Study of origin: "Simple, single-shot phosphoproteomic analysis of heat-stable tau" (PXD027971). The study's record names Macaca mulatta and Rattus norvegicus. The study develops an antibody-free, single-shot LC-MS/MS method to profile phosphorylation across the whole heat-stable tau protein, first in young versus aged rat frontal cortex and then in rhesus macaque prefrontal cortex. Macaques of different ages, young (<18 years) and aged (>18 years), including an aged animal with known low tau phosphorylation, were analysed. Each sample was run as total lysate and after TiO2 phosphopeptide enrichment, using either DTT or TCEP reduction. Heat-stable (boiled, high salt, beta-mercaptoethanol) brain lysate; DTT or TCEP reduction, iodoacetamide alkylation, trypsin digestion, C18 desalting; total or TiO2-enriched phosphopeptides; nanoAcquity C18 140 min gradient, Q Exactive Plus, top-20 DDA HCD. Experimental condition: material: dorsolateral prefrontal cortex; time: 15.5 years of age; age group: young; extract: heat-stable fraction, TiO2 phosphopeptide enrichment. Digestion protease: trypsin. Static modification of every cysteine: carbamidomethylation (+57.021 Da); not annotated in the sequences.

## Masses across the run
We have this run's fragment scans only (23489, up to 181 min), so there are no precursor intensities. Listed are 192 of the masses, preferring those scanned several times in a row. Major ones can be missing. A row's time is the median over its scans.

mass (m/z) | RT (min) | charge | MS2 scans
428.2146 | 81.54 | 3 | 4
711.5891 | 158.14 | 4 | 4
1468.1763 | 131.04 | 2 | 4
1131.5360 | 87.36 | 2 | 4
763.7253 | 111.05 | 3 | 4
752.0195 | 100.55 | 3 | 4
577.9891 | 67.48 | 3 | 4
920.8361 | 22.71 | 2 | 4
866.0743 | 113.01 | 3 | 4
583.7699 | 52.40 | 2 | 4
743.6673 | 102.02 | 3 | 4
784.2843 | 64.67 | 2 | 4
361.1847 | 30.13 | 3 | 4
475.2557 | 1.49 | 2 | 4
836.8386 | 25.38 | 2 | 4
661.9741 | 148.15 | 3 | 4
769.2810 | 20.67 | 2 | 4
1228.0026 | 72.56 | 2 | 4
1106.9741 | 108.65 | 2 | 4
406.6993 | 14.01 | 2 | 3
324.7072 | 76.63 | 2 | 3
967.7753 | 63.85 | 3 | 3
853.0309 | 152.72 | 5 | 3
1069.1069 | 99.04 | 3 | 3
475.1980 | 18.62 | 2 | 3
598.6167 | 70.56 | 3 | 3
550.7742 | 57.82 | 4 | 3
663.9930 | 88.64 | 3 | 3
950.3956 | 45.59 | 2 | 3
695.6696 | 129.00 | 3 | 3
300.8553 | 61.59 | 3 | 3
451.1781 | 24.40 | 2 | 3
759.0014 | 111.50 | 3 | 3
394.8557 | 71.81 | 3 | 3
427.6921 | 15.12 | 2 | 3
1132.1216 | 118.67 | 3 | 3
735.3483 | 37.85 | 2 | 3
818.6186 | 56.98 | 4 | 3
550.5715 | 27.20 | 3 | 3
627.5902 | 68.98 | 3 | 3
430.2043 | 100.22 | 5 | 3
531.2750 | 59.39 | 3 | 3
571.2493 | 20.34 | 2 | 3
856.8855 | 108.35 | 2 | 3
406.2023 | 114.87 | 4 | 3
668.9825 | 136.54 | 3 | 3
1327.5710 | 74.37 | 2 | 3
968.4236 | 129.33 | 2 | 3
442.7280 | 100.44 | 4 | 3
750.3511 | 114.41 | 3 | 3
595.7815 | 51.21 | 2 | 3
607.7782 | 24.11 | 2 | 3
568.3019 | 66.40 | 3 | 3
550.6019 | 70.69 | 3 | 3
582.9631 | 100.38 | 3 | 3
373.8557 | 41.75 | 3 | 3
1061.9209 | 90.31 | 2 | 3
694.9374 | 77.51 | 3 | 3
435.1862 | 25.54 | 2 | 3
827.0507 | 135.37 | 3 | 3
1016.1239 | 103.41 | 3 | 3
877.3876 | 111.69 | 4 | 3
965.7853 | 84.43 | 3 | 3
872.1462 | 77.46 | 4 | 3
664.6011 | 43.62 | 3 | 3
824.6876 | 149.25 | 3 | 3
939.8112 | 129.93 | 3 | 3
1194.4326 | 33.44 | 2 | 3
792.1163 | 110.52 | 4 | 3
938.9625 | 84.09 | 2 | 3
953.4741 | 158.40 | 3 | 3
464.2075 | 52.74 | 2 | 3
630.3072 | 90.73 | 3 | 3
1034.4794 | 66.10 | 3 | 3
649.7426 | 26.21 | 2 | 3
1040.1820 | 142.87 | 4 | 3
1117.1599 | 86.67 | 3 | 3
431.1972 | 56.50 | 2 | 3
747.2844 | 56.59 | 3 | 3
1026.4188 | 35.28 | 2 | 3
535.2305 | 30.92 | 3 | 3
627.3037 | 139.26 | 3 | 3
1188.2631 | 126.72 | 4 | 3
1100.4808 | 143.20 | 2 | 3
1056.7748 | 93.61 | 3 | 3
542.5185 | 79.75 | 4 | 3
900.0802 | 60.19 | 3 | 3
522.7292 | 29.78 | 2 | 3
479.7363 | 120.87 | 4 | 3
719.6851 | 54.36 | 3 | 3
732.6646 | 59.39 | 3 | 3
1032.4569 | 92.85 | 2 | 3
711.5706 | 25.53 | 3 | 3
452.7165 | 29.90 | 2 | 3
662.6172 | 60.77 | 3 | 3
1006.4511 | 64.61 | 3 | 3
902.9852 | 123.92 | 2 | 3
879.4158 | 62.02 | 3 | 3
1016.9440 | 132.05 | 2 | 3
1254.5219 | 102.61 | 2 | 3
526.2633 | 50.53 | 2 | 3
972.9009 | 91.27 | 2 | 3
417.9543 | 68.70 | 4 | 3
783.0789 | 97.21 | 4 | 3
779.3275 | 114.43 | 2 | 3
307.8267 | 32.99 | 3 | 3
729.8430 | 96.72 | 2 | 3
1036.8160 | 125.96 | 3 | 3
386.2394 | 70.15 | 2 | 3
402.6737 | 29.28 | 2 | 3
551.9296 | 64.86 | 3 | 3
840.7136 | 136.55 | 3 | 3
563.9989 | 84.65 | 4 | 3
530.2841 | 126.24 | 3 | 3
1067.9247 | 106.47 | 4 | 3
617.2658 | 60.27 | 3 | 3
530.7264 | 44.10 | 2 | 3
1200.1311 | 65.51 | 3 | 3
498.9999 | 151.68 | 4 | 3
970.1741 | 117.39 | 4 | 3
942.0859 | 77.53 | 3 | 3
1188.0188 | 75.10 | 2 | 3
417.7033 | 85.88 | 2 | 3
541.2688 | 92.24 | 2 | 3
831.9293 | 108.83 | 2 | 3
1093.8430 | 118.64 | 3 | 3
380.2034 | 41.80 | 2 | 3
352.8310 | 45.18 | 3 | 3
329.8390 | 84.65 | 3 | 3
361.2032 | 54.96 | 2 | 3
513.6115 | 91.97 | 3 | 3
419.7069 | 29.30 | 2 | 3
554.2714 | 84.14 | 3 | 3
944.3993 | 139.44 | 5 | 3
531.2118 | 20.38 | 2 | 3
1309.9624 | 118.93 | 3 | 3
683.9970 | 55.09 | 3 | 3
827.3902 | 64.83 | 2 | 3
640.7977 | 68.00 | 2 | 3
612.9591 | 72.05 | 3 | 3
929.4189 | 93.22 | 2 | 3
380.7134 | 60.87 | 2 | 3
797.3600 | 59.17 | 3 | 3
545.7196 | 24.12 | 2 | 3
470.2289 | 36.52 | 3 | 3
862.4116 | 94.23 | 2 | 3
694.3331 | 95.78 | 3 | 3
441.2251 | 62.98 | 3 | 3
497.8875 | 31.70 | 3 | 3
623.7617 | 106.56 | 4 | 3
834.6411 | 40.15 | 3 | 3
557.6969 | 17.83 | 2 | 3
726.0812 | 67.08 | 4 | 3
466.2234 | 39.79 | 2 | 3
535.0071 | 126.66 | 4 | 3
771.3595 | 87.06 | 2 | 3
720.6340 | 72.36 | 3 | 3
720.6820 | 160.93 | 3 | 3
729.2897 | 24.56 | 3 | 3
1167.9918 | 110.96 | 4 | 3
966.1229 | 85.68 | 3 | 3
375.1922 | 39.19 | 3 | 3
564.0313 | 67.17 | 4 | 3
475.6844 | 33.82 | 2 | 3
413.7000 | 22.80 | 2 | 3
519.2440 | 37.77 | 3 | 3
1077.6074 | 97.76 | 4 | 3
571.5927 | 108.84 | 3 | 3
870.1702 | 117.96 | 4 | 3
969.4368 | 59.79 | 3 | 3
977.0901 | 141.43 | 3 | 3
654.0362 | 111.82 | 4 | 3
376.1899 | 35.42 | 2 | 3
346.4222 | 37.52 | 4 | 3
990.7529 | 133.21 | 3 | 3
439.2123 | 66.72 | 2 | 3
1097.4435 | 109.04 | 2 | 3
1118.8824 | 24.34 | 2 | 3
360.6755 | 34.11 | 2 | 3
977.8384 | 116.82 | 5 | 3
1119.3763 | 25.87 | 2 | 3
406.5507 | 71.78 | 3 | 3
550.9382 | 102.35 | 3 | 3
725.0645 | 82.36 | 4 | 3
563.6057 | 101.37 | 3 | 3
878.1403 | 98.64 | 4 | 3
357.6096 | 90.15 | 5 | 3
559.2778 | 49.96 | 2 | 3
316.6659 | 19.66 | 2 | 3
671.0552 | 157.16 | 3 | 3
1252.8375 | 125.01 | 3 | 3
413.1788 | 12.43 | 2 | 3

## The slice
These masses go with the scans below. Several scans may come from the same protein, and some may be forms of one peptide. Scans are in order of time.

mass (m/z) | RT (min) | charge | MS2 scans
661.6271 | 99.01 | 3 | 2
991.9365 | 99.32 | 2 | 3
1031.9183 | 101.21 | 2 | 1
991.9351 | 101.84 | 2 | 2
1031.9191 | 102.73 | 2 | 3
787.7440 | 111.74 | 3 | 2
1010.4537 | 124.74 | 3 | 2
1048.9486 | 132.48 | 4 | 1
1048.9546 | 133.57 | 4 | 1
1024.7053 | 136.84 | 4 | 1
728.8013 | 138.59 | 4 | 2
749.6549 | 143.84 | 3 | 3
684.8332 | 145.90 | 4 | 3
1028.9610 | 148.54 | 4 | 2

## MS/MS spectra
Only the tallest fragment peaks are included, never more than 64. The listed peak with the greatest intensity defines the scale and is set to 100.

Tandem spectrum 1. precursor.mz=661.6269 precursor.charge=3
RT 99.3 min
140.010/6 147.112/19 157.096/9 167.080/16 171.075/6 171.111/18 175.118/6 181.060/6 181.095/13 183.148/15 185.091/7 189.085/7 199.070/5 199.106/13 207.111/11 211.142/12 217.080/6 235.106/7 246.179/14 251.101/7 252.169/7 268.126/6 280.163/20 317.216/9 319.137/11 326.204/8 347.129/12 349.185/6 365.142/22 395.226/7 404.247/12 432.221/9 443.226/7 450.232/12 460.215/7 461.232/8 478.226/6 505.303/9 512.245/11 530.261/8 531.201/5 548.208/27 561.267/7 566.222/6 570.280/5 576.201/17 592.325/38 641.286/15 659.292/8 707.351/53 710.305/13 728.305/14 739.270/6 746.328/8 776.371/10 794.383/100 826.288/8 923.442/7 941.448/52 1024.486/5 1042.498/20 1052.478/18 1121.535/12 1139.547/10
ID: ESS(+79.97)PLYSPTFSDSTSAVK
Chance of being right: 95%
Competing matches: none
From: Microtubule-associated protein 1B (EGK_16567, G7MU92)
Fragment matches: 147.11 is y1+, 246.18 is y2+, 317.22 is y3+, 404.25 is y4+, 592.33 is y6+, 707.35 is y7+, 794.38 is y8+, 941.45 is y9+, 1042.50 is y10+, 1139.55 is y11+, 570.28 is y11++, 217.08 is b2+, 776.37 is y8-H2O+, 923.44 is y9-H2O+, 1024.49 is y10-H2O+, 1121.54 is y11-H2O+, 199.07 is b2-H2O+, 576.20 is b5-H2O+, 659.29 is b6-H3PO4+, 739.27 is b6-H2O+, 746.33 is b7-H3PO4+, 826.29 is b7-H2O+, 189.09 is a2+, 157.10 is int SP-CO, 167.08 is int SP-H2O, 171.11 is int AV, 181.10 is int PT-H2O, 183.15 is int PL-CO, 185.09 is int SP, 199.11 is int PT, 207.11 is int FS-CO, 211.14 is int PL, 235.11 is int FS, 251.10 is int YS

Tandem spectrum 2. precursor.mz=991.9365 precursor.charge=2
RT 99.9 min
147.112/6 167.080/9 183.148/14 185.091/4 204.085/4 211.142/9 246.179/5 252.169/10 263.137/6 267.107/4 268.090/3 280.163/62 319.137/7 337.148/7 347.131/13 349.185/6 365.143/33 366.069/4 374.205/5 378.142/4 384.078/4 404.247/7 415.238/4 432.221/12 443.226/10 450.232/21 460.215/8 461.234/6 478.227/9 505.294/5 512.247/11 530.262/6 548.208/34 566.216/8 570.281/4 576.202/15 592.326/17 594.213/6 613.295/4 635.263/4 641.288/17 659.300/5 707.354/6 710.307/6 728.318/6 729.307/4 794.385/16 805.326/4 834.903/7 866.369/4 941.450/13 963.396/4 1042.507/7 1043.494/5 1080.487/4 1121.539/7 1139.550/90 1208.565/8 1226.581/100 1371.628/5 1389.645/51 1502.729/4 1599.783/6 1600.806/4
The same neutral mass as scan 1, at another charge. Recurring here: that scan's y4+, y6+, y7+, y8+, y9+, y10+, y11+ and y11++.
ID: ESS(+79.97)PLYSPTFSDSTSAVK
Chance of being right: 95%
Competing matches: none
From: Microtubule-associated protein 1B (EGK_16567, G7MU92)
Fragment matches: 147.11 is y1+, 246.18 is y2+, 404.25 is y4+, 505.29 is y5+, 592.33 is y6+, 707.35 is y7+, 794.39 is y8+, 941.45 is y9+, 1042.51 is y10+, 1139.55 is y11+, 570.28 is y11++, 1226.58 is y12+, 1389.65 is y13+, 1502.73 is y14+, 1599.78 is y15+, 384.08 is b3+, 594.21 is b5+, 1121.54 is y11-H2O+, 1208.57 is y12-H2O+, 1371.63 is y13-H2O+, 834.90 is y16-H3PO4++, 366.07 is b3-H2O+, 576.20 is b5-H2O+, 659.30 is b6-H3PO4+, 566.22 is a5+, 167.08 is int SP-H2O, 183.15 is int PL-CO, 185.09 is int SP, 211.14 is int PL, 374.21 is int PLY, 378.14 is int S(+79.97)PL, 461.23 is int PLYS, 635.26 is int PTFSDS

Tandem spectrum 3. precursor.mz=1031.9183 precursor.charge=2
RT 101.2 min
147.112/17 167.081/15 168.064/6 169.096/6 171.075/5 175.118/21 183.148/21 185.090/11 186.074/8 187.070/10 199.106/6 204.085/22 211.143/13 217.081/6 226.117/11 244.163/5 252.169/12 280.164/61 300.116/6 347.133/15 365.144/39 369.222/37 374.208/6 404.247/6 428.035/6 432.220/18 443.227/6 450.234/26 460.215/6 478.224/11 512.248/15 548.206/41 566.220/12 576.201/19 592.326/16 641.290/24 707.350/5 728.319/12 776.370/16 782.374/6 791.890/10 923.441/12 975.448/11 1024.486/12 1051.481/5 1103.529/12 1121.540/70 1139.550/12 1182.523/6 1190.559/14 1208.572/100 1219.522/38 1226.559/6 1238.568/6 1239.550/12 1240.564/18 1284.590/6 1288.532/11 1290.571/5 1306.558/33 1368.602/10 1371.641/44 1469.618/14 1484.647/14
Against scan 1, this peptide measures about 79.96 Da heavier. Shared peaks include that scan's b2+, y1+, y4+, y6+ and y7+. Moved by the same mass: scan 1's y11+ to 1219.52.
ID: ESS(+79.97)PLYSPTFS(+79.97)DSTSAVK
Chance of being right: 95%
Competing matches: none
From: Microtubule-associated protein 1B (EGK_16567, G7MU92)
Fragment matches: 147.11 is y1+, 404.25 is y4+, 592.33 is y6+, 707.35 is y7+, 1219.52 is y11+, 1306.56 is y12+, 1469.62 is y13+, 217.08 is b2+, 776.37 is y8-H3PO4+, 923.44 is y9-H3PO4+, 1024.49 is y10-H3PO4+, 1121.54 is y11-H3PO4+, 1208.57 is y12-H3PO4+, 1288.53 is y12-H2O+, 1371.64 is y13-H3PO4+, 576.20 is b5-H2O+, 374.21 is int PLY

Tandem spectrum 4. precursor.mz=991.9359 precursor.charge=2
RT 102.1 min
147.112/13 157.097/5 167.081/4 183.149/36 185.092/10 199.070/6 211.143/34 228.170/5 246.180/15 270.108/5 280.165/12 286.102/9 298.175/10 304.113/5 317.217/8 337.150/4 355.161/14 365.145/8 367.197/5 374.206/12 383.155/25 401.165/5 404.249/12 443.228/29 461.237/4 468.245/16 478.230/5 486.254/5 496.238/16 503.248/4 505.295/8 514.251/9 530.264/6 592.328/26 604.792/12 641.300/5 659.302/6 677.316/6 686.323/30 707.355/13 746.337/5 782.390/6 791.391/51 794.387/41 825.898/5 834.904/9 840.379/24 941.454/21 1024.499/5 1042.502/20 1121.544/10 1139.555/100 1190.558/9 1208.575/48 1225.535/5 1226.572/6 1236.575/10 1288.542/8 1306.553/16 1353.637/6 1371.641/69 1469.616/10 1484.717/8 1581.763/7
Same precursor as scan 2, but 2 min later. A modification may sit on another residue here, which would move the fragments between the two sites. Recurring here: that scan's y4+, y5+, y6+, y7+, y8+, y9+, y10+ and y11+.
ID: ESSPLYS(+79.97)PTFSDSTSAVK
Chance of being right: 99%
Competing matches: none
From: Microtubule-associated protein 1B (EGK_16567, G7MU92)
Fragment matches: 147.11 is y1+, 246.18 is y2+, 317.22 is y3+, 404.25 is y4+, 505.30 is y5+, 592.33 is y6+, 707.36 is y7+, 794.39 is y8+, 941.45 is y9+, 1042.50 is y10+, 1139.56 is y11+, 1306.55 is y12+, 1469.62 is y13+, 840.38 is y15++, 304.11 is b3+, 401.17 is b4+, 514.25 is b5+, 677.32 is b6+, 228.17 is y2-H2O+, 1024.50 is y10-H2O+, 1121.54 is y11-H2O+, 1208.58 is y12-H3PO4+, 1288.54 is y12-H2O+, 604.79 is y12-H3PO4++, 1371.64 is y13-H3PO4+, 686.32 is y13-H3PO4++, 1484.72 is y14-H3PO4+, 1581.76 is y15-H3PO4+, 791.39 is y15-H3PO4++, 834.90 is y16-H3PO4++, 199.07 is b2-H2O+, 286.10 is b3-H2O+, 383.16 is b4-H2O+, 496.24 is b5-H2O+, 659.30 is b6-H2O+, 746.34 is b7-H3PO4+, 486.25 is a5+, 157.10 is int SP-CO, 167.08 is int SP-H2O, 183.15 is int PL-CO, 185.09 is int SP, 211.14 is int PL, 280.17 is int SPL-H2O, 298.18 is int SPL, 374.21 is int PLY, 461.24 is int SPLY

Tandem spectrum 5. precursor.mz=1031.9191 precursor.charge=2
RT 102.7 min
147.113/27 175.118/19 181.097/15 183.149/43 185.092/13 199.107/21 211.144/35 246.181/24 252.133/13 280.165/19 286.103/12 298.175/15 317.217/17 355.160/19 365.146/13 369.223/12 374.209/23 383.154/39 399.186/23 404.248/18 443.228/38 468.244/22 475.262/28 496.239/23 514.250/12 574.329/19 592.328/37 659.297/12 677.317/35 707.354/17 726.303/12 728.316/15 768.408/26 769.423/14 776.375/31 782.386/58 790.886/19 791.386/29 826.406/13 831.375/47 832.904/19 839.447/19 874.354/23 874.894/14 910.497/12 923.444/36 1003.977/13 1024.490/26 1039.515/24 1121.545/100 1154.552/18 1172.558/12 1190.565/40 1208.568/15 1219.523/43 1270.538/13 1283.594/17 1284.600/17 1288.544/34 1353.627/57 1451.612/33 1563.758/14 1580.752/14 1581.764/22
The same precursor as scan 3, but 2 min later. A modification may sit on another residue here, which would move the fragments between the two sites. The peaks in common include scan 3's y1+, y4+, y6+, y7+ and y11+.
ID: ESSPLYS(+79.97)PTFS(+79.97)DSTSAVK
Chance of being right: 98%
Competing matches: none
From: Microtubule-associated protein 1B (EGK_16567, G7MU92)
Fragment matches: 147.11 is y1+, 246.18 is y2+, 317.22 is y3+, 404.25 is y4+, 592.33 is y6+, 707.35 is y7+, 874.35 is y8+, 1219.52 is y11+, 514.25 is b5+, 677.32 is b6+, 776.38 is y8-H3PO4+, 923.44 is y9-H3PO4+, 1024.49 is y10-H3PO4+, 1121.55 is y11-H3PO4+, 1288.54 is y12-H3PO4+, 1451.61 is y13-H3PO4+, 726.30 is y13-H3PO4++, 831.38 is y15-H3PO4++, 874.89 is y16-H3PO4++, 286.10 is b3-H2O+, 383.15 is b4-H2O+, 496.24 is b5-H2O+, 659.30 is b6-H2O+, 181.10 is int PT-H2O, 183.15 is int PL-CO, 185.09 is int SP, 199.11 is int PT, 211.14 is int PL, 280.17 is int SPL-H2O, 298.18 is int SPL, 374.21 is int PLY

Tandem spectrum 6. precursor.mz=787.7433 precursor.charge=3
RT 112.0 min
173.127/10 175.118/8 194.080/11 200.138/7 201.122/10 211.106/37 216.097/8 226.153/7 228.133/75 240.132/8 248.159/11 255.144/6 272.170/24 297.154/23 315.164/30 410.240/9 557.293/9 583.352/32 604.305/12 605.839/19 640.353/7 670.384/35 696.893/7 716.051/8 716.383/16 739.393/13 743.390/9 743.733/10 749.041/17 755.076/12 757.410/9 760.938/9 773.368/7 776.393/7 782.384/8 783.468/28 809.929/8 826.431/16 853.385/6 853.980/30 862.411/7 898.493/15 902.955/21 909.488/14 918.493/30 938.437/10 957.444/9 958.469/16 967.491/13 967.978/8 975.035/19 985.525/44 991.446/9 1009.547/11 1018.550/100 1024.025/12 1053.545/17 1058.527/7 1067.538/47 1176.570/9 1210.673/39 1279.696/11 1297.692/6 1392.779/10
ID: VQSLEGEKLS(+79.97)PKSDISPLTPR
Chance of being right: 99%
Competing matches: none
From: Microtubule-associated protein 1B (EGK_16567, G7MU92)
Fragment matches: 175.12 is y1+, 272.17 is y2+, 583.35 is y5+, 670.38 is y6+, 783.47 is y7+, 898.49 is y8+, 985.53 is y9+, 1210.67 is y11+, 605.84 is y11++, 809.93 is y14++, 902.96 is y16++, 1024.03 is y18++, 1067.54 is y19++, 228.13 is b2+, 315.16 is b3+, 557.29 is b5+, 255.14 is y2-NH3+, 1279.70 is y12-H3PO4+, 640.35 is y12-H3PO4++, 1392.78 is y13-H3PO4+, 696.89 is y13-H3PO4++, 760.94 is y14-H3PO4++, 918.49 is y17-H3PO4++, 958.47 is y17-H2O++, 975.04 is y18-H3PO4++, 1018.55 is y19-H3PO4++, 1058.53 is y19-H2O++, 211.11 is b2-NH3+, 297.15 is b3-H2O+, 410.24 is b4-H2O+, 1053.55 is b10-H3PO4+, 200.14 is a2+, 755.08 is precursor-H3PO4+++, 173.13 is int SL-CO, 201.12 is int SL, 216.10 is int QS, 226.15 is int PK

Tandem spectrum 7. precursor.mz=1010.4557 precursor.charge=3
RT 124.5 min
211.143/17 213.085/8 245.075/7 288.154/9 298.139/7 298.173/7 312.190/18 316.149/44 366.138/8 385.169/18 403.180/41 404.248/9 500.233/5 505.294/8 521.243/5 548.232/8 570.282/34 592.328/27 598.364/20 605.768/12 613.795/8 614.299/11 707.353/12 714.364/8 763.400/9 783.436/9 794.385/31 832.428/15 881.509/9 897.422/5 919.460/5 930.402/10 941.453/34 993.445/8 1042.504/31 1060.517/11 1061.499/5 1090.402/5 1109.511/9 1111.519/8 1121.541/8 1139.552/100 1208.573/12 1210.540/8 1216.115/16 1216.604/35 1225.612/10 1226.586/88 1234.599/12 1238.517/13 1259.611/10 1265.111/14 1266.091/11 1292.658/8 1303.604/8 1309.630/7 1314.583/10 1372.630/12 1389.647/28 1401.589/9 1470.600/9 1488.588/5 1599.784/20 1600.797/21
Compared with scan 5, this peptide measures about 966.52 Da heavier. The peaks in common include that scan's y4+, y6+ and y7+.
ID: SDISPLTPRES(+79.97)S(+79.97)PLYSPTFSDSTSAVK
Chance of being right: 90%
Competing matches: SDISPLT(+79.97)PRESS(+79.97)PLYSPTFSDSTSAVK, probability 5%
From: Microtubule-associated protein 1B (EGK_16567, G7MU92)
Fragment matches, taking the likeliest candidate: 404.25 is y4+, 505.29 is y5+, 592.33 is y6+, 707.35 is y7+, 794.39 is y8+, 941.45 is y9+, 1042.50 is y10+, 1139.55 is y11+, 570.28 is y11++, 1226.59 is y12+, 613.80 is y12++, 1389.65 is y13+, 1599.78 is y15+, 316.15 is b3+, 403.18 is b4+, 500.23 is b5+, 714.36 is b7+, 1121.54 is y11-H2O+, 1208.57 is y12-H2O+, 1372.63 is y13-NH3+, 1109.51 is y20-H3PO4++, 298.14 is b3-H2O+, 385.17 is b4-H2O+, 288.15 is a3+, 211.14 is int PL, 298.17 is int ISP, 312.19 is int PLT, 548.23 is int PTFSD, 614.30 is y12++ iso1, 1600.80 is y15+ iso1

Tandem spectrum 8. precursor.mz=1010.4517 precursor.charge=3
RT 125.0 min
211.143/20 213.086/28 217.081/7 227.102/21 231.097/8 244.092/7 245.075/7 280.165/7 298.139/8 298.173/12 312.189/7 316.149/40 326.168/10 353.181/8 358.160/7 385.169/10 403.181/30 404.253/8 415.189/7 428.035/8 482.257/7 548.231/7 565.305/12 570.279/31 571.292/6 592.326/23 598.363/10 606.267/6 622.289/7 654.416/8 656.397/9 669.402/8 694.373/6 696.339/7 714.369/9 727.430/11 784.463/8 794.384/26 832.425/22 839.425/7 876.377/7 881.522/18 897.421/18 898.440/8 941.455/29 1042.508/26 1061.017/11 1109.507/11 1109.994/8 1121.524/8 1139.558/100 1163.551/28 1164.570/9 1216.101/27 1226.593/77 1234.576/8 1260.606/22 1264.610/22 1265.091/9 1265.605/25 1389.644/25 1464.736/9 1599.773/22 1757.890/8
Same precursor as scan 7. Shared peaks include that scan's y8+, y9+, y10+, y11+, y11++, y12+, y13+ and y15+.
ID: SDISPLTPRES(+79.97)S(+79.97)PLYSPTFSDSTSAVK
Chance of being right: 80%
Competing matches: SDISPLT(+79.97)PRESS(+79.97)PLYSPTFSDSTSAVK, probability 10%; something else, probability 10%
From: Microtubule-associated protein 1B (EGK_16567, G7MU92)
Fragment matches, taking the likeliest candidate: 404.25 is y4+, 592.33 is y6+, 794.38 is y8+, 941.46 is y9+, 1042.51 is y10+, 1139.56 is y11+, 570.28 is y11++, 1226.59 is y12+, 1389.64 is y13+, 1599.77 is y15+, 316.15 is b3+, 403.18 is b4+, 714.37 is b7+, 1109.51 is y20-H3PO4++, 1265.09 is y23-H3PO4++, 298.14 is b3-H2O+, 385.17 is b4-H2O+, 211.14 is int PL, 280.17 is int ISP-H2O, 298.17 is int ISP, 312.19 is int PLT, 548.23 is int PTFSD

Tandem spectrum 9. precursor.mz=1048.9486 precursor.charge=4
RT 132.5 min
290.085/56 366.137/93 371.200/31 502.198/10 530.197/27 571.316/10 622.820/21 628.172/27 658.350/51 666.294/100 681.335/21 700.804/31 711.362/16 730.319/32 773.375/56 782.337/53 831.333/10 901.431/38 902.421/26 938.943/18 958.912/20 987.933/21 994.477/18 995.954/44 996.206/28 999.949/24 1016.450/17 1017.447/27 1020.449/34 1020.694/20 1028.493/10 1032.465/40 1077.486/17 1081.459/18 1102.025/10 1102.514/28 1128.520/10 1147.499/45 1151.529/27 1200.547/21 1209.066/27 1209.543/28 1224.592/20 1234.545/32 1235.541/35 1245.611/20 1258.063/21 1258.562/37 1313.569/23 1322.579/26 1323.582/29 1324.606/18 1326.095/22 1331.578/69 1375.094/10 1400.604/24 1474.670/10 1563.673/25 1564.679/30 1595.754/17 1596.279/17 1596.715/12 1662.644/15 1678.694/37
ID: QS(+79.97)PDHPTVGAGVLHITENGPTEVDYS(+79.97)PSDMQDSSLSHK
Chance of being right: 85%
Competing matches: something else, probability 15%
From: Microtubule-associated protein 1B (EGK_16567, G7MU92)
Fragment matches: 371.20 is y3+, 571.32 is y5+, 658.35 is y6+, 773.38 is y7+, 901.43 is y8+, 1032.47 is y9+, 1147.50 is y10+, 1234.55 is y11+, 1331.58 is y12+, 666.29 is y12++, 831.33 is y14++, 995.95 is b19++, 1209.07 is b23++, 1313.57 is y12-H2O+, 1400.60 is y13-H3PO4+, 700.80 is y13-H3PO4++, 1563.67 is y14-H3PO4+, 782.34 is y14-H3PO4++, 1678.69 is y15-H3PO4+, 1081.46 is y20-H3PO4++, 628.17 is b5-NH3+, 1128.52 is b12-H3PO4+, 1322.58 is b13-NH3+, 730.32 is b14-NH3++, 958.91 is b18-NH3++, 1200.55 is b23-NH3++, 1258.06 is b24-NH3++, 1474.67 is b28-H3PO4++, 1235.54 is y11+ iso1, 1258.56 is b24-NH3++ iso1, 1323.58 is b13-NH3+ iso1, 1564.68 is y14-H3PO4+ iso1

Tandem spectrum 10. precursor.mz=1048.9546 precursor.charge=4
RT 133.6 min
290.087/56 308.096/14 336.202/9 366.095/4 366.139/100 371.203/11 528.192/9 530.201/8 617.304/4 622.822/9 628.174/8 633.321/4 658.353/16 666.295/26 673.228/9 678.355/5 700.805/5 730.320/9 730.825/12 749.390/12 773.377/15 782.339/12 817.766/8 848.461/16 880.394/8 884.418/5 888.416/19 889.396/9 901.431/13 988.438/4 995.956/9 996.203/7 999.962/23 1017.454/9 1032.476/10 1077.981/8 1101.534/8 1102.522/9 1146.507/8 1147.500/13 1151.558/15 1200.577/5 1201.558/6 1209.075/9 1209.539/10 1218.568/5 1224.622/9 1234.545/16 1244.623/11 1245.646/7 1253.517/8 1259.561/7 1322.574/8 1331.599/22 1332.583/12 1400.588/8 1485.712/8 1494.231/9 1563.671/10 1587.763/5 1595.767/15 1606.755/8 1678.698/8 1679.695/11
Same precursor as scan 9. Shared peaks include scan 9's y6+, y7+, y8+, y9+, y10+, y11+, y12+ and y12++.
ID: QS(+79.97)PDHPTVGAGVLHITENGPTEVDYS(+79.97)PSDMQDSSLSHK
Chance of being right: 85%
Competing matches: something else, probability 15%
From: Microtubule-associated protein 1B (EGK_16567, G7MU92)
Fragment matches: 371.20 is y3+, 658.35 is y6+, 773.38 is y7+, 901.43 is y8+, 1032.48 is y9+, 1147.50 is y10+, 1234.55 is y11+, 1331.60 is y12+, 666.30 is y12++, 995.96 is b19++, 1209.08 is b23++, 884.42 is y8-NH3+, 1400.59 is y13-H3PO4+, 700.81 is y13-H3PO4++, 1563.67 is y14-H3PO4+, 782.34 is y14-H3PO4++, 1678.70 is y15-H3PO4+, 889.40 is y16-H3PO4++, 1253.52 is y23-H3PO4++, 628.17 is b5-NH3+, 1322.57 is b13-NH3+, 730.32 is b14-NH3++, 730.83 is b14-NH3++ iso1, 1679.70 is y15-H3PO4+ iso1

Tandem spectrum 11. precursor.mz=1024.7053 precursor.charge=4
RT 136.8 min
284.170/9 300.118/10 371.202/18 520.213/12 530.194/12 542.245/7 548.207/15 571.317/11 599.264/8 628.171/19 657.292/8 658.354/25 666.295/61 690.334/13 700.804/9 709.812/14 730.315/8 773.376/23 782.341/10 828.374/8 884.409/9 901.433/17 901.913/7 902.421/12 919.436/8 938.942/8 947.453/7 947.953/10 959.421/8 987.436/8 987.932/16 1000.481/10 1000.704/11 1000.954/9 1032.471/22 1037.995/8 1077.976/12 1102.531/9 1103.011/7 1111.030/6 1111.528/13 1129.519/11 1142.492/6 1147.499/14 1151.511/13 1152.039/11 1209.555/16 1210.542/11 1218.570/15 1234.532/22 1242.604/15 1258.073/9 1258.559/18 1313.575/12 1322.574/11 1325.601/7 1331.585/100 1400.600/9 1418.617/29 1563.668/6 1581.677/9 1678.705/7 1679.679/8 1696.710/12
ID: (-17.03)-QSPDHPTVGAGVLHITENGPT(+79.97)EVDYSPSDMQDSSLSHK
Chance of being right: 40%
Competing matches: (-17.03)-QSPDHPTVGAGVLHIT(+79.97)ENGPTEVDYSPSDMQDSSLSHK, probability 35%; (-17.03)-QSPDHPTVGAGVLHITENGPTEVDYS(+79.97)PSDMQDSSLSHK, probability 15%
From: Microtubule-associated protein 1B (EGK_16567, G7MU92)
Fragment matches, taking the likeliest candidate: 284.17 is y2+, 371.20 is y3+, 571.32 is y5+, 658.35 is y6+, 773.38 is y7+, 901.43 is y8+, 1032.47 is y9+, 1147.50 is y10+, 1234.53 is y11+, 1331.59 is y12+, 666.30 is y12++, 1418.62 is y13+, 709.81 is y13++, 1581.68 is y14+, 1696.71 is y15+, 599.26 is y16+++, 548.21 is b5+, 1129.52 is b12+, 1242.60 is b13+, 690.33 is b14++, 947.45 is b19++, 884.41 is y8-NH3+, 1313.58 is y12-H2O+, 657.29 is y12-H2O++, 1400.60 is y13-H2O+, 700.80 is y13-H2O++, 1563.67 is y14-H2O+, 782.34 is y14-H2O++, 1678.71 is y15-H2O+, 1679.68 is y15-NH3+, 530.19 is b5-H2O+, 938.94 is b19-NH3++, 1077.98 is b21-NH3++, 1142.49 is b22-NH3++, 520.21 is a5+, 300.12 is int SPD, 947.95 is b19++ iso1

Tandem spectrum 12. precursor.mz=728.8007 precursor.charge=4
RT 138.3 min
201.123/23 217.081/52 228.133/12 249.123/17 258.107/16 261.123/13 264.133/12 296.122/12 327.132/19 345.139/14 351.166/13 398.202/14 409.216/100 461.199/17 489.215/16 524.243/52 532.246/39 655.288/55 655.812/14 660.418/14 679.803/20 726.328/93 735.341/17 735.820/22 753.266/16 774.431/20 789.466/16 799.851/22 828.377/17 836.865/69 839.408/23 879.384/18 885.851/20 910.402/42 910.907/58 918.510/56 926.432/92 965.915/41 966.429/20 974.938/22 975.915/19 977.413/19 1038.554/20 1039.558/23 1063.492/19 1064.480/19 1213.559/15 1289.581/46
ID: SEQSSM(+15.99)SIEFGQES(+79.97)PEHSLAMDFSR
Chance of being right: 99%
Competing matches: none
From: Microtubule-associated protein 1B (EGK_16567, G7MU92)
Fragment matches: 409.22 is y3+, 524.24 is y4+, 655.29 is y5+, 726.33 is y6+, 839.41 is y7+, 926.43 is y8+, 1063.49 is y9+, 532.25 is y9++, 1289.58 is y11+, 885.85 is y15++, 217.08 is b2+, 345.14 is b3+, 753.27 is b7+, 679.80 is y12-H3PO4++, 836.87 is y15-H3PO4++, 910.40 is y16-H3PO4++, 974.94 is y17-H3PO4++, 327.13 is b3-H2O+, 201.12 is int SI, 258.11 is int EQ, 910.91 is y16-H3PO4++ iso1

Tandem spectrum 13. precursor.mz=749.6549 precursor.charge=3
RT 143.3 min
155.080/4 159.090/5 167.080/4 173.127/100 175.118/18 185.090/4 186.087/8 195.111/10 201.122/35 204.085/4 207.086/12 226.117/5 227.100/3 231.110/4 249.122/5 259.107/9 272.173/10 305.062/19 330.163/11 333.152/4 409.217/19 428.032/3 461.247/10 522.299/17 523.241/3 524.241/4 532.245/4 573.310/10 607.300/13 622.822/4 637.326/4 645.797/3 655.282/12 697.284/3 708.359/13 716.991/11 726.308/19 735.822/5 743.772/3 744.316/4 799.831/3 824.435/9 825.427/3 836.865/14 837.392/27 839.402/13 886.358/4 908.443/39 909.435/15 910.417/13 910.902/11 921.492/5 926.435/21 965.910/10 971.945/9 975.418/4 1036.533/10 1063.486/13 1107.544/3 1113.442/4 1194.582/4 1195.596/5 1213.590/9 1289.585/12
Against scan 12, this peptide measures about 665.23 Da lighter. Shared peaks include that scan's y3+, y4+, y5+, y7+, y8+, y9+, y9++ and y11+.
ID: SIEFGQES(+79.97)PEHSLAMDFSR
Chance of being right: 99%
Competing matches: none
From: Microtubule-associated protein 1B (EGK_16567, G7MU92)
Fragment matches: 175.12 is y1+, 409.22 is y3+, 524.24 is y4+, 655.28 is y5+, 839.40 is y7+, 926.44 is y8+, 1063.49 is y9+, 532.25 is y9++, 1289.59 is y11+, 201.12 is b2+, 330.16 is b3+, 523.24 is y9-H2O++, 836.87 is y15-H3PO4++, 173.13 is a2+, 716.99 is precursor-H3PO4+++, 186.09 is int GQ, 227.10 is int PE, 333.15 is int FGQ

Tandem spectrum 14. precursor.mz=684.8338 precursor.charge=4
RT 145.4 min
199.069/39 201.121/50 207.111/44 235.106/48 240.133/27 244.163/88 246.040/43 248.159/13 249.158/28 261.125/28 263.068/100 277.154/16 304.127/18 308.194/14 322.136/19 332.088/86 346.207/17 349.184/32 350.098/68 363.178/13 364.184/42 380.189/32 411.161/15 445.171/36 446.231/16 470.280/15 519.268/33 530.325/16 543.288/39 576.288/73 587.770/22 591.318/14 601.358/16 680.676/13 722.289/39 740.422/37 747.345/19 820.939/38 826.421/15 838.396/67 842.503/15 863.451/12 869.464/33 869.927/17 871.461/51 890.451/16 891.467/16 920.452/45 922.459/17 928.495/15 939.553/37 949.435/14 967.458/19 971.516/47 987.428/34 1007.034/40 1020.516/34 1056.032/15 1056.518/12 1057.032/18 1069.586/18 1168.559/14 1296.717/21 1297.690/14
ID: DM(+15.99)SLYASLTSEKVQSLEGEKLS(+79.97)PK
Chance of being right: 99%
Competing matches: none
From: Microtubule-associated protein 1B (EGK_16567, G7MU92)
Fragment matches: 244.16 is y2+, 411.16 is y3+, 838.40 is y7+, 967.46 is y8+, 826.42 is y14++, 869.93 is y15++, 920.45 is y16++, 1020.52 is y18++, 680.68 is y18+++, 1056.03 is y19++, 263.07 is b2+, 350.10 is b3+, 740.42 is y7-H3PO4+, 869.46 is y8-H3PO4+, 949.44 is y8-H2O+, 1069.59 is y10-H3PO4+, 1296.72 is y12-H3PO4+, 820.94 is y15-H3PO4++, 871.46 is y16-H3PO4++, 971.52 is y18-H3PO4++, 1007.03 is y19-H3PO4++, 199.07 is b2-CH4SO+, 332.09 is b3-H2O+, 445.17 is b4-H2O+, 201.12 is int SL, 207.11 is int YA-CO, 235.11 is int YA, 249.16 is int LY-CO, 277.15 is int LY, 304.13 is int YAS-H2O, 322.14 is int YAS, 364.18 is int SLY

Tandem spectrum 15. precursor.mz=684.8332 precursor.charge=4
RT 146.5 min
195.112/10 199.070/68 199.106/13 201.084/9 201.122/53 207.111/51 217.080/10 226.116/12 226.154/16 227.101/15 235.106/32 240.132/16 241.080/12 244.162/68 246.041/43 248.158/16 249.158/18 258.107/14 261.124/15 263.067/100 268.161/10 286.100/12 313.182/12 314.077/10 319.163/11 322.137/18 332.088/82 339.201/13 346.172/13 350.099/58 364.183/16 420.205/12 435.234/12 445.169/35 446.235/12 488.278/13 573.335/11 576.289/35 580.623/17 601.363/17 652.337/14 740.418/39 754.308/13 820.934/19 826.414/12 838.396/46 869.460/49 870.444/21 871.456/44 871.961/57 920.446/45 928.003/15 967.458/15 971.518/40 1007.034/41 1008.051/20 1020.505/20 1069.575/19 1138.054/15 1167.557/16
The same precursor as scan 14. Shared peaks include scan 14's b2+, b3+, y2+, y7+, y14++, y16++ and y18++.
ID: DM(+15.99)SLYASLTSEKVQSLEGEKLS(+79.97)PK
Chance of being right: 99%
Competing matches: none
From: Microtubule-associated protein 1B (EGK_16567, G7MU92)
Fragment matches: 244.16 is y2+, 652.34 is y5+, 838.40 is y7+, 1167.56 is y10+, 826.41 is y14++, 920.45 is y16++, 1020.51 is y18++, 263.07 is b2+, 350.10 is b3+, 226.15 is y2-H2O+, 313.18 is y3-H3PO4+, 740.42 is y7-H3PO4+, 869.46 is y8-H3PO4+, 435.23 is y8-H3PO4++, 1069.58 is y10-H3PO4+, 820.93 is y15-H3PO4++, 871.46 is y16-H3PO4++, 928.00 is y17-H3PO4++, 971.52 is y18-H3PO4++, 1007.03 is y19-H3PO4++, 199.07 is b2-CH4SO+, 286.10 is b3-CH4SO+, 332.09 is b3-H2O+, 445.17 is b4-H2O+, 201.12 is int SL, 207.11 is int YA-CO, 217.08 is int SE, 235.11 is int YA, 322.14 is int YAS, 346.17 is int SLY-H2O, 364.18 is int SLY, 871.96 is y16-H3PO4++ iso1

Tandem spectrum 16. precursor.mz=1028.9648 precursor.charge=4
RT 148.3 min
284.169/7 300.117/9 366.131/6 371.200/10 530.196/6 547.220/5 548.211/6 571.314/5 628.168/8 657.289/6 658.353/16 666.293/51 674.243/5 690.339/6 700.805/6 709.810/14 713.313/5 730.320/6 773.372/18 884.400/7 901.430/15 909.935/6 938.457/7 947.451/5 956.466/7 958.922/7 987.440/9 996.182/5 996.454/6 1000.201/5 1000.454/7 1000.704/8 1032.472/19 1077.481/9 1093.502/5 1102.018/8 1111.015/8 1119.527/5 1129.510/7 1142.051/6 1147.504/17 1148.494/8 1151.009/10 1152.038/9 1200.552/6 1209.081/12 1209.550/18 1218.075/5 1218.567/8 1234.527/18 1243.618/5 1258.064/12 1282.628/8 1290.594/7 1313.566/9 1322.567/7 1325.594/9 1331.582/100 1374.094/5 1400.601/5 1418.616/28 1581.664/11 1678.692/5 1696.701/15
Compared with scan 9, this peptide measures about 79.94 Da lighter. Shared peaks include that scan's y6+, y7+, y8+, y9+, y10+, y11+, y12+ and y12++.
ID: QS(+79.97)PDHPTVGAGVLHITENGPTEVDYSPSDMQDSSLSHK
Chance of being right: 75%
Competing matches: QSPDHPT(+79.97)VGAGVLHITENGPTEVDYSPSDMQDSSLSHK, probability 5%; something else, probability 20%
From: Microtubule-associated protein 1B (EGK_16567, G7MU92)
Fragment matches, taking the likeliest candidate: 284.17 is y2+, 371.20 is y3+, 571.31 is y5+, 658.35 is y6+, 773.37 is y7+, 901.43 is y8+, 1032.47 is y9+, 1147.50 is y10+, 1234.53 is y11+, 1331.58 is y12+, 666.29 is y12++, 1418.62 is y13+, 709.81 is y13++, 1581.66 is y14+, 1696.70 is y15+, 884.40 is y8-NH3+, 1313.57 is y12-H2O+, 657.29 is y12-H2O++, 1400.60 is y13-H2O+, 700.81 is y13-H2O++, 1678.69 is y15-H2O+, 547.22 is b5-H3PO4+, 628.17 is b5-NH3+, 1322.57 is b13-NH3+, 730.32 is b14-NH3++, 958.92 is b18-NH3++, 987.44 is b19-NH3++, 1151.01 is b22-NH3++, 1258.06 is b24-NH3++, 300.12 is int PSD, 674.24 is int PSDMQD

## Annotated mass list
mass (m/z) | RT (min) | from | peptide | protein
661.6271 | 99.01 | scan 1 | ESS(+79.97)PLYSPTFSDSTSAVK | Microtubule-associated protein 1B (G7MU92)
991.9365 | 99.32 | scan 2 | ESS(+79.97)PLYSPTFSDSTSAVK | Microtubule-associated protein 1B (G7MU92)
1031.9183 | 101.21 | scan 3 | ESS(+79.97)PLYSPTFS(+79.97)DSTSAVK | Microtubule-associated protein 1B (G7MU92)
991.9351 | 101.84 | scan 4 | ESSPLYS(+79.97)PTFSDSTSAVK | Microtubule-associated protein 1B (G7MU92)
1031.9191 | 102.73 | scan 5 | ESSPLYS(+79.97)PTFS(+79.97)DSTSAVK | Microtubule-associated protein 1B (G7MU92)
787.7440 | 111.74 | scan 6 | VQSLEGEKLS(+79.97)PKSDISPLTPR | Microtubule-associated protein 1B (G7MU92)
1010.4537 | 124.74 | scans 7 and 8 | SDISPLTPRES(+79.97)S(+79.97)PLYSPTFSDSTSAVK (site uncertain) | Microtubule-associated protein 1B (G7MU92)
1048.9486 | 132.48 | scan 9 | QS(+79.97)PDHPTVGAGVLHITENGPTEVDYS(+79.97)PSDMQDSSLSHK | Microtubule-associated protein 1B (G7MU92)
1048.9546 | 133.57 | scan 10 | QS(+79.97)PDHPTVGAGVLHITENGPTEVDYS(+79.97)PSDMQDSSLSHK | Microtubule-associated protein 1B (G7MU92)
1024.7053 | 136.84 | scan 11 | (-17.03)-QSPDHPTVGAGVLHITENGPT(+79.97)EVDYSPSDMQDSSLSHK (site uncertain) | Microtubule-associated protein 1B (G7MU92)
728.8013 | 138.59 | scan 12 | SEQSSM(+15.99)SIEFGQES(+79.97)PEHSLAMDFSR | Microtubule-associated protein 1B (G7MU92)
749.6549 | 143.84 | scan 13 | SIEFGQES(+79.97)PEHSLAMDFSR | Microtubule-associated protein 1B (G7MU92)
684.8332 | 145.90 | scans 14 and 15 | DM(+15.99)SLYASLTSEKVQSLEGEKLS(+79.97)PK | Microtubule-associated protein 1B (G7MU92)
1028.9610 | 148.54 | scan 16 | QS(+79.97)PDHPTVGAGVLHITENGPTEVDYSPSDMQDSSLSHK (site uncertain) | Microtubule-associated protein 1B (G7MU92)

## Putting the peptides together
- Scans 1, 2, 3, 4, 5, 6, 7, 8, 9, 10, 11, 12, 13, 14, 15 and 16: 7 peptides of Microtubule-associated protein 1B (EGK_16567, G7MU92). These scans cover residues 1640-1702 and 1758-1808 of its 2468 residues.